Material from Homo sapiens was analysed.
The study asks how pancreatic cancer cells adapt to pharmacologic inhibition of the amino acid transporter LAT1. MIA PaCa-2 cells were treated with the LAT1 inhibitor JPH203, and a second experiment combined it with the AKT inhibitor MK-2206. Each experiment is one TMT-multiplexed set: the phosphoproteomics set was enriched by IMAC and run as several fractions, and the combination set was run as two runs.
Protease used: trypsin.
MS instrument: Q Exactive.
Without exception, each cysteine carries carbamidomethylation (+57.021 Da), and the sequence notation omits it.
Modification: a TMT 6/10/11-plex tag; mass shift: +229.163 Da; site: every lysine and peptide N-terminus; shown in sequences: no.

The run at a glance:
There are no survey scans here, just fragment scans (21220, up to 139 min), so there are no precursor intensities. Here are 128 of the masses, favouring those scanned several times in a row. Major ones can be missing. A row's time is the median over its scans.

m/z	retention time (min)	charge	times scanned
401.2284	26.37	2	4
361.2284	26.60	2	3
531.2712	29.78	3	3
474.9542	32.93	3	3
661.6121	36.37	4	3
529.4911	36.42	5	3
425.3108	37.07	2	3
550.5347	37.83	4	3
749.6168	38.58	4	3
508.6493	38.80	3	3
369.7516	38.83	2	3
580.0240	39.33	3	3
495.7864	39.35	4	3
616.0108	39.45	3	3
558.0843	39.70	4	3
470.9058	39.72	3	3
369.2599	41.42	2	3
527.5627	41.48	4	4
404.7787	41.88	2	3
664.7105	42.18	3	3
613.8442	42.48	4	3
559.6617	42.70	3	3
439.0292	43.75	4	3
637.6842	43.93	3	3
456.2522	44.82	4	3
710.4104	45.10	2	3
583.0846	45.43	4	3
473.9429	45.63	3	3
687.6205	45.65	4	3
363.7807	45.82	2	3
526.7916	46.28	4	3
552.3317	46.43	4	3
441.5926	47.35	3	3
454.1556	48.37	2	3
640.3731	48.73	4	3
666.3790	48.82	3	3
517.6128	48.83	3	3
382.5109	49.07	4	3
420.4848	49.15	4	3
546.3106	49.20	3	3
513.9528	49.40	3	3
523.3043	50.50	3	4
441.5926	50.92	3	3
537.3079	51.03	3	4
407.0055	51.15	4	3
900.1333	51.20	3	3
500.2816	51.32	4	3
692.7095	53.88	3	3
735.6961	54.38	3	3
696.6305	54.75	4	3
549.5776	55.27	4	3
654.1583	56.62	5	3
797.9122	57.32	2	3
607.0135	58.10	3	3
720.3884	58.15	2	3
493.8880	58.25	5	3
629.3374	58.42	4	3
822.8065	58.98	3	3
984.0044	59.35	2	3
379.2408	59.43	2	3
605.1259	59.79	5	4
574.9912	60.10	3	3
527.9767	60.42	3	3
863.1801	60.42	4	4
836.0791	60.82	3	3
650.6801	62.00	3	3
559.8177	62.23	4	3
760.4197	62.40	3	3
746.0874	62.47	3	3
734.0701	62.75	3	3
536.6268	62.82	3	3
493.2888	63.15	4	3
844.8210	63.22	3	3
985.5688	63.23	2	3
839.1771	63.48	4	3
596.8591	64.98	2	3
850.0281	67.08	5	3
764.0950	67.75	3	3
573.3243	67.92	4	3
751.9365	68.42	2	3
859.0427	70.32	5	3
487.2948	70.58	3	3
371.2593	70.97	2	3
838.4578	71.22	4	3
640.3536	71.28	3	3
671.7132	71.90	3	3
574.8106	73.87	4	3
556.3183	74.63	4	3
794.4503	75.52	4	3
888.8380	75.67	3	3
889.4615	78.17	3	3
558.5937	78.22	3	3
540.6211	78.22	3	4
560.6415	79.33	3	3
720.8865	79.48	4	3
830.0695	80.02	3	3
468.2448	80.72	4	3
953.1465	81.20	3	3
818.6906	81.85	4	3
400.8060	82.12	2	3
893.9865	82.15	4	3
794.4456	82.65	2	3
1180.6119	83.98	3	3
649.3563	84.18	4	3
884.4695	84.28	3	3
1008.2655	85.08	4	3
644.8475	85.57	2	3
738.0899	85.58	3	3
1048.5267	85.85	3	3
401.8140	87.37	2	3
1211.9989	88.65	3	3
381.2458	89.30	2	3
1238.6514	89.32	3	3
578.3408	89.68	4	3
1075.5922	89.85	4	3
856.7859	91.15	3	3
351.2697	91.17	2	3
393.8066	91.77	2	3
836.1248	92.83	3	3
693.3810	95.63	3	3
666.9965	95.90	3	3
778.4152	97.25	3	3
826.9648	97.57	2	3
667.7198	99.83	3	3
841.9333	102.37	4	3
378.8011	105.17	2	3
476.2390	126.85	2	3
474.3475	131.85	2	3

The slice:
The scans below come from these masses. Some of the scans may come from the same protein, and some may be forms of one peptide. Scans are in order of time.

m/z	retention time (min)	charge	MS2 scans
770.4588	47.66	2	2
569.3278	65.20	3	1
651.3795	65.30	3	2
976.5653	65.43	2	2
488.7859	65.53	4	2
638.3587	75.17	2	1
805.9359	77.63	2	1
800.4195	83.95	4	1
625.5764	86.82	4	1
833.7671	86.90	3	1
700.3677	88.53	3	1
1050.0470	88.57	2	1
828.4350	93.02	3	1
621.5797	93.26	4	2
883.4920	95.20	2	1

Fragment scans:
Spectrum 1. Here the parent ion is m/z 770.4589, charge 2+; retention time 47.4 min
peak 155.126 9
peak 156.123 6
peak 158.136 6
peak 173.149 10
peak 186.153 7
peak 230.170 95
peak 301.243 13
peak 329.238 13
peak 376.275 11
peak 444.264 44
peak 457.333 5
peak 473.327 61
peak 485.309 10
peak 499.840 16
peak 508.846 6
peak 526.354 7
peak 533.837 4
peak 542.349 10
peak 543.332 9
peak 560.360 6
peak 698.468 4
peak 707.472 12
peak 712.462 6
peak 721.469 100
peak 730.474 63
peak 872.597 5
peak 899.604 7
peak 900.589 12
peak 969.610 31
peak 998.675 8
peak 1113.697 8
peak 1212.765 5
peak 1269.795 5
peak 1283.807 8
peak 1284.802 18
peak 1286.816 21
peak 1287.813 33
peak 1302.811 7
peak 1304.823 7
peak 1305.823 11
Peak annotations: 376.275 -> y1 +K, 473.327 -> y2 +P, 329.238 -> b1 +V, 444.264 -> b2 +D, 543.332 -> b3 +V, 900.589 -> b4 +K, 542.349 -> y3-H3PO4, 899.604 -> y4-H3PO4, 998.675 -> y5-H3PO4, 499.840 -> y5-H3PO4 2+, 1113.697 -> y6-H3PO4, 969.610 -> b5-H3PO4, 485.309 -> b5-H3PO4 2+, 533.837 -> b6-H3PO4 2+, 301.243 -> a1, 872.597 -> a4, 721.469 -> prec-H3PO4 2+, 457.333 -> int. VK, 230.170 -> intact tag
First choice: VDVKS(ph)PK
Match confidence: 0.99
Alternative assignments: none found

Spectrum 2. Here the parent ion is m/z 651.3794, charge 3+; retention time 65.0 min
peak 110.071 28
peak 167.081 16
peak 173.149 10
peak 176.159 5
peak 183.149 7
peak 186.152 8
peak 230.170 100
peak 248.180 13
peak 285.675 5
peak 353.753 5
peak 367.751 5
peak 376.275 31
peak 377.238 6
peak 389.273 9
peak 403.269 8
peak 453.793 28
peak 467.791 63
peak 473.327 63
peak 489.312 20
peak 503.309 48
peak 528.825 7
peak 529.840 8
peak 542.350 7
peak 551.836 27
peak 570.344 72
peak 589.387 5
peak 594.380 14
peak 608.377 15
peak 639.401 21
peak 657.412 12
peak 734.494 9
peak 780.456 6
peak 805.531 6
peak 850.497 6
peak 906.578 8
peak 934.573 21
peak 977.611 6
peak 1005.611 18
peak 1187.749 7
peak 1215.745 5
Peak annotations: 376.275 -> y1 +K, 473.327 -> y2 +P, 377.238 -> b1 +F, 734.494 -> b2 +K, 367.751 -> b2 2+, 805.531 -> b3 +A, 403.269 -> b3 2+, 934.573 -> b4 +E, 467.791 -> b4 2+, 1005.611 -> b5 +A, 503.309 -> b5 2+, 551.836 -> b6 2+ +P, 1215.745 -> b7 +L, 608.377 -> b7 2+, 542.350 -> y3-H3PO4, 639.401 -> y4-H3PO4, 906.578 -> a4, 977.611 -> a5, 1187.749 -> a7, 230.170 -> intact tag
First choice: FKAEAPLPS(ph)PK
Match confidence: 0.99
Alternative assignments: none found

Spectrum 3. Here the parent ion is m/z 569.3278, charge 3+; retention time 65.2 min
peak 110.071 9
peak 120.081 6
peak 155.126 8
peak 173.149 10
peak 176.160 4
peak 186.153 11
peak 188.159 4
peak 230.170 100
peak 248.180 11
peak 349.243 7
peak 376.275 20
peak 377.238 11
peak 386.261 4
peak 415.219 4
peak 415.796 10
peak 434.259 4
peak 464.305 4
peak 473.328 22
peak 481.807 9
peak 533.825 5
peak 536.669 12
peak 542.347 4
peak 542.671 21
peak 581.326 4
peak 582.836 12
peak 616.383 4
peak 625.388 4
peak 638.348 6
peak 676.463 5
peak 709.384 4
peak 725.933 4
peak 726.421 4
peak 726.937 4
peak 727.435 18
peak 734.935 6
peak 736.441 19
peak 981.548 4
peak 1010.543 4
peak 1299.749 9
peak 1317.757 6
Peak annotations: 376.275 -> y1 +K, 473.328 -> y2 +P, 377.238 -> b1 +F, 434.259 -> b2 +G, 581.326 -> b3 +F, 638.348 -> b4 +G, 709.384 -> b5 +A, 533.825 -> b6 2+ +K, 542.347 -> y3-H3PO4, 616.383 -> y8-H3PO4 2+, 349.243 -> a1, 536.669 -> prec-H3PO4 3+, 120.081 -> imm(F), 230.170 -> intact tag
First choice: FGFGAKS(ph)PK
Match confidence: 0.99
Alternative assignments: none found

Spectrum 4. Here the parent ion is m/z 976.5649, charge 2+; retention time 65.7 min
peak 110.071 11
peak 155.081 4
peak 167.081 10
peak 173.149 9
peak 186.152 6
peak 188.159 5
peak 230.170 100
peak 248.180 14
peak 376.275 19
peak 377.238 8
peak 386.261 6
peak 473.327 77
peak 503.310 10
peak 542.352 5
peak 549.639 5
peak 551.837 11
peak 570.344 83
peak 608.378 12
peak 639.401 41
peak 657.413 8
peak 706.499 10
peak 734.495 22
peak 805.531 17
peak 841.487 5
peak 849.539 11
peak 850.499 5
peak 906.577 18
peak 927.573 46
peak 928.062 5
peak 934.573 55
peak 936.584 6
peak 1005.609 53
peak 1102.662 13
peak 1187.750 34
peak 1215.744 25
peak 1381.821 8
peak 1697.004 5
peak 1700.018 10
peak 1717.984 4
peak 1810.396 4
Same neutral mass as scan 2, at another charge. The peaks in common include scan 2's b4, b5, b5 2+, b6 2+, b7, b7 2+, y1 and y2.
Peak annotations: 376.275 -> y1 +K, 473.327 -> y2 +P, 377.238 -> b1 +F, 734.495 -> b2 +K, 805.531 -> b3 +A, 934.573 -> b4 +E, 1005.609 -> b5 +A, 503.310 -> b5 2+, 1102.662 -> b6 +P, 551.837 -> b6 2+, 1215.744 -> b7 +L, 608.378 -> b7 2+, 542.352 -> y3-H3PO4, 639.401 -> y4-H3PO4, 849.539 -> y6-H3PO4, 1381.821 -> b9-H3PO4, 706.499 -> a2, 906.577 -> a4, 1187.750 -> a7, 927.573 -> prec-H3PO4 2+, 230.170 -> intact tag
First choice: FKAEAPLPS(ph)PK
Match confidence: 0.99
Alternative assignments: none found

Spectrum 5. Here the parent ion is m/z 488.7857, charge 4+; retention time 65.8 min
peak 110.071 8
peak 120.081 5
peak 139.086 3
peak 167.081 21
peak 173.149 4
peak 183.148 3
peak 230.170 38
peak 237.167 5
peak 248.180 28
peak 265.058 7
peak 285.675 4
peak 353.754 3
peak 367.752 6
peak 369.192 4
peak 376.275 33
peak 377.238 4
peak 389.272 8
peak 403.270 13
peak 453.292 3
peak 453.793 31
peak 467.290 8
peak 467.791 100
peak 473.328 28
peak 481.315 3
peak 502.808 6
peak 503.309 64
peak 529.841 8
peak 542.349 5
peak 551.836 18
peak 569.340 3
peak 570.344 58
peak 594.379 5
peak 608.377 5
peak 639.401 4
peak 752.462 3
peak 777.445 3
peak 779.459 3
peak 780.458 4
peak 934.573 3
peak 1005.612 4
The same neutral mass as scan 4, in a different charge state and at about the same time. Recurring here: scan 4's b1, b4, b5, b5 2+, b6 2+, b7 2+, y1 and y2.
Peak annotations: 376.275 -> y1 +K, 473.328 -> y2 +P, 237.167 -> y2 2+, 369.192 -> y4 2+ +PS(ph), 377.238 -> b1 +F, 367.752 -> b2 2+ +K, 403.270 -> b3 2+ +A, 934.573 -> b4 +E, 467.791 -> b4 2+, 1005.612 -> b5 +A, 503.309 -> b5 2+, 551.836 -> b6 2+ +P, 608.377 -> b7 2+ +L, 542.349 -> y3-H3PO4, 639.401 -> y4-H3PO4, 265.058 -> int. PS(ph), 120.081 -> imm(F), 230.170 -> intact tag
First choice: FKAEAPLPS(ph)PK
Match confidence: 0.99
Alternative assignments: none found

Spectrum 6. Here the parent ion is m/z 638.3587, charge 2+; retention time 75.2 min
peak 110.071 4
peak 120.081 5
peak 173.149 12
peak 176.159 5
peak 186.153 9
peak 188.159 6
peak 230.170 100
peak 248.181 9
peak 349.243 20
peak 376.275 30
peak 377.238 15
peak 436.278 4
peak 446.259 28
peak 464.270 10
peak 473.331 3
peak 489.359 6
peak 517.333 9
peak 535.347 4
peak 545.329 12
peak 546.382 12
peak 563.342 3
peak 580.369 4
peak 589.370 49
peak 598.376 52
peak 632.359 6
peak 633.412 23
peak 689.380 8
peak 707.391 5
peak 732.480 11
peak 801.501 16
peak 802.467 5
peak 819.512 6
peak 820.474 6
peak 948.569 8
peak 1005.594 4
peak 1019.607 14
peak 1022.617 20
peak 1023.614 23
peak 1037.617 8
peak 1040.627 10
Peak annotations: 376.275 -> y1 +K, 489.359 -> y2 +L, 546.382 -> y3 +G, 633.412 -> y4 +S, 732.480 -> y5 +V, 377.238 -> b1 +F, 801.501 -> y6-H3PO4, 446.259 -> b2-H3PO4, 545.329 -> b3-H3PO4, 632.359 -> b4-H3PO4, 689.380 -> b5-H3PO4, 802.467 -> b6-H3PO4, 349.243 -> a1, 589.370 -> prec-H3PO4 2+, 120.081 -> imm(F), 230.170 -> intact tag
First choice: FS(ph)VSGLK
Match confidence: 0.98
Alternative assignments: none found

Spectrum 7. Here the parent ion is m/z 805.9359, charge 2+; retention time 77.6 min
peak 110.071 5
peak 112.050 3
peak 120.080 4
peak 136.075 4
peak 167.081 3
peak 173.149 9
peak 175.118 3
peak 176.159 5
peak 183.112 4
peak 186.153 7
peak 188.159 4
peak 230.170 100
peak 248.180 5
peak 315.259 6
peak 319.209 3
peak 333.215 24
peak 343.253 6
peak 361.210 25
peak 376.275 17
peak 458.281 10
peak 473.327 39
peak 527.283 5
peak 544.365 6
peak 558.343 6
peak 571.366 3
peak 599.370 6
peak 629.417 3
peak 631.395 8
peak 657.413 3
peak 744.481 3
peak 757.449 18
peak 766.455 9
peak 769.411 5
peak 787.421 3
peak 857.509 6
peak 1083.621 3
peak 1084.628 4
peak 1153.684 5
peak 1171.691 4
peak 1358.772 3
Peak annotations: 376.275 -> y1 +K, 473.327 -> y2 +P, 544.365 -> y3 +A, 631.395 -> y4 +S, 744.481 -> y5 +I, 361.210 -> b1 +M, 527.283 -> b3-H3PO4, 769.411 -> b5-H3PO4, 333.215 -> a1, 230.170 -> intact tag
First choice: MPS(ph)LEISAPK
Match confidence: 0.99
Alternative assignments: none found

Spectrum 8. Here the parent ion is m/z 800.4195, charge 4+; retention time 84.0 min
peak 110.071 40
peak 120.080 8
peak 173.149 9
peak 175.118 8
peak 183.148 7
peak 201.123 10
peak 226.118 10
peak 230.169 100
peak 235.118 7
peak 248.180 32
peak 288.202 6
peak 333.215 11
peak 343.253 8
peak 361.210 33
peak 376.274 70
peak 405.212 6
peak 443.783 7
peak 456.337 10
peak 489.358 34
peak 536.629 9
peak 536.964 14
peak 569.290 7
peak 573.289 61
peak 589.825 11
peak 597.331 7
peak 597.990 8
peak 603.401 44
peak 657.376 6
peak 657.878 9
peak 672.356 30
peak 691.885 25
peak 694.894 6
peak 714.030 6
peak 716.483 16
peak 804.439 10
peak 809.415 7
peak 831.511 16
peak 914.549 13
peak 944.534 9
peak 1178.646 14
Peak annotations: 376.274 -> y1 +K, 489.358 -> y2 +L, 603.401 -> y3 +N, 716.483 -> y4 +L, 831.511 -> y5 +D, 361.210 -> b1 +M, 573.289 -> b3 +PD, 672.356 -> b4 +V, 809.415 -> b5 +H, 405.212 -> b5 2+, 657.376 -> b7 2+ +FK, 569.290 -> b10 3+ +S(ph)PQ, 691.885 -> b8-H3PO4 2+, 804.439 -> b10-H3PO4 2+, 333.215 -> a1, 201.123 -> int. IS, 226.118 -> int. PQ, 110.071 -> imm(H), 120.080 -> imm(F), 230.169 -> intact tag, 657.878 -> b7 2+ iso1
First choice: MPDVHFKS(ph)PQISM(ox)SDIDLNLK
Match confidence: 0.99
Alternative assignments: none found

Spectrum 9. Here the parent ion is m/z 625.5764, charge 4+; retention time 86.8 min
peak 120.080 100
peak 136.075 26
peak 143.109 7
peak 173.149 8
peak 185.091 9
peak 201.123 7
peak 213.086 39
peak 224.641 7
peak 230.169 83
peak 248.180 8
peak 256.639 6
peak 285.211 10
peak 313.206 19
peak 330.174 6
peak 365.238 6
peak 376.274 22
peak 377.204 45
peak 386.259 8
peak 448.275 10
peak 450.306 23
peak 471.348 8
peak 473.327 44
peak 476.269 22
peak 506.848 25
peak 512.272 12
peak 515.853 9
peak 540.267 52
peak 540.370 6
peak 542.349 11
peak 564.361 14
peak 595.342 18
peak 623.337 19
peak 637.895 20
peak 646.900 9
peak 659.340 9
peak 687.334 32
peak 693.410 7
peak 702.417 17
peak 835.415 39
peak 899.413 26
Peak annotations: 376.274 -> y1 +K, 473.327 -> y2 +P, 377.204 -> b1 +M(ox), 540.267 -> b2 +Y, 687.334 -> b3 +F, 899.413 -> b5 +PD, 542.349 -> y3-H3PO4, 450.306 -> y4-H3PO4 2+, 506.848 -> y5-H3PO4 2+, 564.361 -> y6-H3PO4 2+, 637.895 -> y7-H3PO4 2+, 702.417 -> y8-H3PO4 2+, 476.269 -> b2-CH4SO, 623.337 -> b3-CH4SO, 835.415 -> b5-CH4SO, 512.272 -> a2, 659.340 -> a3, 185.091 -> int. PD-CO, 213.086 -> int. PD, 471.348 -> int. IK, 120.080 -> imm(F), 136.075 -> imm(Y), 230.169 -> intact tag
First choice: M(ox)YFPDVEFDIKS(ph)PK
Match confidence: 0.99
Alternative assignments: none found

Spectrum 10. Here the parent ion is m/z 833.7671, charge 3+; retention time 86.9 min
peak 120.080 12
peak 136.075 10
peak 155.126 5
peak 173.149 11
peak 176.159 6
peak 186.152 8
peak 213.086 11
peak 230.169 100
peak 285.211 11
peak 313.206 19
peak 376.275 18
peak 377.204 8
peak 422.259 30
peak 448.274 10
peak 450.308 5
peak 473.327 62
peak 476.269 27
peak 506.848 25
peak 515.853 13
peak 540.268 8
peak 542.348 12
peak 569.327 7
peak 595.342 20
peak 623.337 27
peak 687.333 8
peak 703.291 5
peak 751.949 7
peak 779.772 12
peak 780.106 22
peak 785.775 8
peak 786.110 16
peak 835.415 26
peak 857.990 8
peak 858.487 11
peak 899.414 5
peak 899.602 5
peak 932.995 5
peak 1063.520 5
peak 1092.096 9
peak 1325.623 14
The same neutral mass as scan 9, in a different charge state and at about the same time. Recurring here: that scan's b1, b2, b3, b5, y1 and y2.
Peak annotations: 376.275 -> y1 +K, 473.327 -> y2 +P, 377.204 -> b1 +M(ox), 540.268 -> b2 +Y, 687.333 -> b3 +F, 899.414 -> b5 +PD, 542.348 -> y3-H3PO4, 899.602 -> y4-H3PO4, 450.308 -> y4-H3PO4 2+, 506.848 -> y5-H3PO4 2+, 751.949 -> y9-H3PO4 2+, 857.990 -> y11-H3PO4 2+, 476.269 -> b2-CH4SO, 623.337 -> b3-CH4SO, 835.415 -> b5-CH4SO, 1063.520 -> b7-CH4SO, 1325.623 -> b9-CH4SO, 703.291 -> int. PDVEFD, 120.080 -> imm(F), 136.075 -> imm(Y), 230.169 -> intact tag, 858.487 -> y11-H3PO4 2+ iso1
First choice: M(ox)YFPDVEFDIKS(ph)PK
Match confidence: 0.99
Alternative assignments: none found

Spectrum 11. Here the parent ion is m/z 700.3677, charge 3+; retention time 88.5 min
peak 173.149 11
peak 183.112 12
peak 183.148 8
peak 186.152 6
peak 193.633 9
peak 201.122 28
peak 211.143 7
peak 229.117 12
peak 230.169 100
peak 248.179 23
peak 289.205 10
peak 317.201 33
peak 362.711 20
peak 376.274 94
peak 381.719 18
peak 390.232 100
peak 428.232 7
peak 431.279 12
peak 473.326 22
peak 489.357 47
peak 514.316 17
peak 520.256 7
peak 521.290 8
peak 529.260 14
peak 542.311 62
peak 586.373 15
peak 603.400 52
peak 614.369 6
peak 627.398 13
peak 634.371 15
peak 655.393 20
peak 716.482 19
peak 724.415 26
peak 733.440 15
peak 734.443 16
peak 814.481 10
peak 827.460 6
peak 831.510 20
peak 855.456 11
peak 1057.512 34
Compared with scan 8, the neutral mass is about 1099.57 Da lighter. Recurring here: scan 8's y1, y2, y3, y4 and y5.
Peak annotations: 376.274 -> y1 +K, 489.357 -> y2 +L, 603.400 -> y3 +N, 716.482 -> y4 +L, 831.510 -> y5 +D, 317.201 -> b1 +S, 542.311 -> b3 +PQ, 655.393 -> b4 +I, 586.373 -> y3-NH3, 814.481 -> y5-NH3, 724.415 -> b5-H3PO4, 855.456 -> b6-H3PO4, 1057.512 -> b8-H3PO4, 289.205 -> a1, 514.316 -> a3, 627.398 -> a4, 201.122 -> int. DI-CO, 229.117 -> int. DI, 230.169 -> intact tag
First choice: SPQIS(ph)MSDIDLNLK
Match confidence: 0.98
Alternative assignments: none found

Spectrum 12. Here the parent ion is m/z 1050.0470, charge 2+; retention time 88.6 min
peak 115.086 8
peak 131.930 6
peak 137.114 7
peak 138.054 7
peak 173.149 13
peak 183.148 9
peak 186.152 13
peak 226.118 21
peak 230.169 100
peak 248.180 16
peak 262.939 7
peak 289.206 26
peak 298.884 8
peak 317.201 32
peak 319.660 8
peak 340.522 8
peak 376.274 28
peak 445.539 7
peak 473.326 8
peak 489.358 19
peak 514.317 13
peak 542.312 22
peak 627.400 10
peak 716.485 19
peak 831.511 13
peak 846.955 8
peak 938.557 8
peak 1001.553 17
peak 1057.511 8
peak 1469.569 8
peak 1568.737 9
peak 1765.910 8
The same neutral mass as scan 11, in a different charge state and at about the same time. Recurring here: scan 11's b1, b3, y1, y2, y4 and y5.
Peak annotations: 376.274 -> y1 +K, 489.358 -> y2 +L, 716.485 -> y4 +LN, 831.511 -> y5 +D, 317.201 -> b1 +S, 542.312 -> b3 +PQ, 1057.511 -> b8-H3PO4, 289.206 -> a1, 514.317 -> a3, 230.169 -> intact tag
First choice: SPQIS(ph)MSDIDLNLK
Match confidence: 0.60
Alternative assignments: SPQISMS(ph)DIDLNLK (prob. 0.35)

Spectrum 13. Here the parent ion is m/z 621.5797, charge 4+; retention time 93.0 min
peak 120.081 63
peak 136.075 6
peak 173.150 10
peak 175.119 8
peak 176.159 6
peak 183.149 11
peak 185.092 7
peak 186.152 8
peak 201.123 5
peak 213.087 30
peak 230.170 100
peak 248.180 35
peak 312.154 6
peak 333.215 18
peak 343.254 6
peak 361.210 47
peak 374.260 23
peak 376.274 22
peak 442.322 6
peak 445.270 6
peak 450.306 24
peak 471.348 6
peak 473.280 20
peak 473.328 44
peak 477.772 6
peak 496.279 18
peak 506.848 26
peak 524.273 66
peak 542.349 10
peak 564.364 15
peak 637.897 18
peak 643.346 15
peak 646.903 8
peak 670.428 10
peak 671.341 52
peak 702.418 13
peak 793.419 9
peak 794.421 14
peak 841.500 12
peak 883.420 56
Against scan 9, the neutral mass is about 15.99 Da lighter. Shared peaks include scan 9's y1 and y2. Shifted by that mass: scan 9's b1 to 361.210, b2 to 524.273, b3 to 671.341, b5 to 883.420.
Peak annotations: 376.274 -> y1 +K, 473.328 -> y2 +P, 361.210 -> b1 +M, 524.273 -> b2 +Y, 671.341 -> b3 +F, 883.420 -> b5 +PD, 542.349 -> y3-H3PO4, 312.154 -> y3-NH3 2+, 450.306 -> y4-H3PO4 2+, 506.848 -> y5-H3PO4 2+, 564.364 -> y6-H3PO4 2+, 637.897 -> y7-H3PO4 2+, 702.418 -> y8-H3PO4 2+, 333.215 -> a1, 496.279 -> a2, 643.346 -> a3, 185.092 -> int. PD-CO, 213.087 -> int. PD, 471.348 -> int. IK, 120.081 -> imm(F), 136.075 -> imm(Y), 230.170 -> intact tag
First choice: MYFPDVEFDIKS(ph)PK
Match confidence: 0.99
Alternative assignments: none found

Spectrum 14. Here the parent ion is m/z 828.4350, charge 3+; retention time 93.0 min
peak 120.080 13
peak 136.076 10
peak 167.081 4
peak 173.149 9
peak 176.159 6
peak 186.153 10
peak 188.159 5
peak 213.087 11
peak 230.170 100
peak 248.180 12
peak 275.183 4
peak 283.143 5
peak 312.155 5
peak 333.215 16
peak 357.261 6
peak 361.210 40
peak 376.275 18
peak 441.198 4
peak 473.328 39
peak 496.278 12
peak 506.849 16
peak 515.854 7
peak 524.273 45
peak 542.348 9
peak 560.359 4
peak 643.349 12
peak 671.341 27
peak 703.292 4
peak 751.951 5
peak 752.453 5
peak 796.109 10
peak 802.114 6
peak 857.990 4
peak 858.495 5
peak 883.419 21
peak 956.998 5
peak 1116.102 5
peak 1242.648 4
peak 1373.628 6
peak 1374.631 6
The same neutral mass as scan 13, at another charge and at about the same time. Recurring here: scan 13's b1, b2, b3, b5, y1 and y2.
Peak annotations: 376.275 -> y1 +K, 473.328 -> y2 +P, 361.210 -> b1 +M, 524.273 -> b2 +Y, 671.341 -> b3 +F, 883.419 -> b5 +PD, 1373.628 -> b9, 542.348 -> y3-H3PO4, 312.155 -> y3-NH3 2+, 506.849 -> y5-H3PO4 2+, 751.951 -> y9-H3PO4 2+, 857.990 -> y11-H3PO4 2+, 956.998 -> b12-H3PO4 2+, 333.215 -> a1, 496.278 -> a2, 643.349 -> a3, 213.087 -> int. PD, 441.198 -> int. PDVE, 703.292 -> int. PDVEFD, 120.080 -> imm(F), 136.076 -> imm(Y), 230.170 -> intact tag, 752.453 -> y9-H3PO4 2+ iso1, 858.495 -> y11-H3PO4 2+ iso1, 1374.631 -> b9 iso1
First choice: MYFPDVEFDIKS(ph)PK
Match confidence: 0.99
Alternative assignments: none found

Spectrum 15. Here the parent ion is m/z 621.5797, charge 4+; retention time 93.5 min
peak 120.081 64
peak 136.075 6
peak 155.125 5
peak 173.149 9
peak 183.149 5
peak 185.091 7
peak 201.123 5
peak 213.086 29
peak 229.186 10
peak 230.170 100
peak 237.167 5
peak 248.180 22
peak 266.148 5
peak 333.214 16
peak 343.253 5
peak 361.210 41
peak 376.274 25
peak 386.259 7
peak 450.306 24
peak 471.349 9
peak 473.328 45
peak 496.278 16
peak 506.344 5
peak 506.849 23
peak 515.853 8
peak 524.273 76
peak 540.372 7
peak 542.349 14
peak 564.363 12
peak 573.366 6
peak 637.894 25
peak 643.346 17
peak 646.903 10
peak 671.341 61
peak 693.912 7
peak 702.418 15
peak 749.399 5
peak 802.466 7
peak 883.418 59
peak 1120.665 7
The same precursor as scan 13. Shared peaks include that scan's b1, b2, b3, b5, y1 and y2.
Peak annotations: 376.274 -> y1 +K, 473.328 -> y2 +P, 237.167 -> y2 2+, 361.210 -> b1 +M, 524.273 -> b2 +Y, 671.341 -> b3 +F, 883.418 -> b5 +PD, 542.349 -> y3-H3PO4, 450.306 -> y4-H3PO4 2+, 506.849 -> y5-H3PO4 2+, 564.363 -> y6-H3PO4 2+, 637.894 -> y7-H3PO4 2+, 702.418 -> y8-H3PO4 2+, 333.214 -> a1, 496.278 -> a2, 643.346 -> a3, 185.091 -> int. PD-CO, 213.086 -> int. PD, 471.349 -> int. IK, 120.081 -> imm(F), 136.075 -> imm(Y), 230.170 -> intact tag
First choice: MYFPDVEFDIKS(ph)PK
Match confidence: 0.99
Alternative assignments: none found

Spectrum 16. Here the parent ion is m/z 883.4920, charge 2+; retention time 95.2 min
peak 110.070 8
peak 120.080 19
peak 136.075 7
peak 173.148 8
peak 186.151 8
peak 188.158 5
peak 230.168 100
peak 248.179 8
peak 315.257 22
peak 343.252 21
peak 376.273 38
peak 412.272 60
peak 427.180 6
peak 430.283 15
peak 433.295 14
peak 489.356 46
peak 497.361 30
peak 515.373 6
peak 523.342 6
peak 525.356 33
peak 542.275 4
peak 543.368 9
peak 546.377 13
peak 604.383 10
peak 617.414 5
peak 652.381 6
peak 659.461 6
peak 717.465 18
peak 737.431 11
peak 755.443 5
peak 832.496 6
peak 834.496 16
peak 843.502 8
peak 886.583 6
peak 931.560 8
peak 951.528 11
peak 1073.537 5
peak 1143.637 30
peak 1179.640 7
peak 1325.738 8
Peak annotations: 376.273 -> y1 +K, 489.356 -> y2 +L, 604.383 -> y3 +D, 717.465 -> y4 +L, 832.496 -> y5 +D, 931.560 -> y6 +V, 1143.637 -> y8 +PD, 343.252 -> b1 +I, 1325.738 -> y10-H3PO4, 412.272 -> b2-H3PO4, 525.356 -> b3-H3PO4, 737.431 -> b5-H3PO4, 951.528 -> b7-H3PO4, 1179.640 -> b9-H3PO4, 315.257 -> a1, 834.496 -> prec-H3PO4 2+, 427.180 -> int. PDVD, 230.168 -> intact tag
First choice: IS(ph)IPDVDLDLK
Match confidence: 0.99
Alternative assignments: none found

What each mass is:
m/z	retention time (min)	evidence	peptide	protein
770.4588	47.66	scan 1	VDVKS(ph)PK	AHNAK
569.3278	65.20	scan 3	FGFGAKS(ph)PK	AHNAK
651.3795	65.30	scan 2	FKAEAPLPS(ph)PK	AHNAK
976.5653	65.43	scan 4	FKAEAPLPS(ph)PK	AHNAK
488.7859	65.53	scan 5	FKAEAPLPS(ph)PK	AHNAK
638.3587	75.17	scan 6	FS(ph)VSGLK	AHNAK (or a close relative)
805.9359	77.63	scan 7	MPS(ph)LEISAPK	AHNAK
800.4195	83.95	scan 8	MPDVHFKS(ph)PQISM(ox)SDIDLNLK	AHNAK
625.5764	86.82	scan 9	M(ox)YFPDVEFDIKS(ph)PK	AHNAK
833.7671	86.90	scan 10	M(ox)YFPDVEFDIKS(ph)PK	AHNAK
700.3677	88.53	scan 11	SPQIS(ph)MSDIDLNLK	AHNAK
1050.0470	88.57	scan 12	SPQIS(ph)MSDIDLNLK (site uncertain)	AHNAK
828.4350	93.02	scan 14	MYFPDVEFDIKS(ph)PK	AHNAK
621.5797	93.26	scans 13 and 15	MYFPDVEFDIKS(ph)PK	AHNAK
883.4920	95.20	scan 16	IS(ph)IPDVDLDLK	AHNAK

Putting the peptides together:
- Scans 1, 2, 3, 4, 5, 6, 7, 8, 9, 10, 11, 12, 13, 14, 15 and 16: 9 peptides of Neuroblast differentiation-associated protein AHNAK (AHNAK, Q09666). These scans cover residues 3482-3488, 4509-4529, 4849-4859, 4906-4915, 4980-4988, 5073-5079 and 5088-5112 of its 5890 residues. 1 of the peptides could also come from a close relative.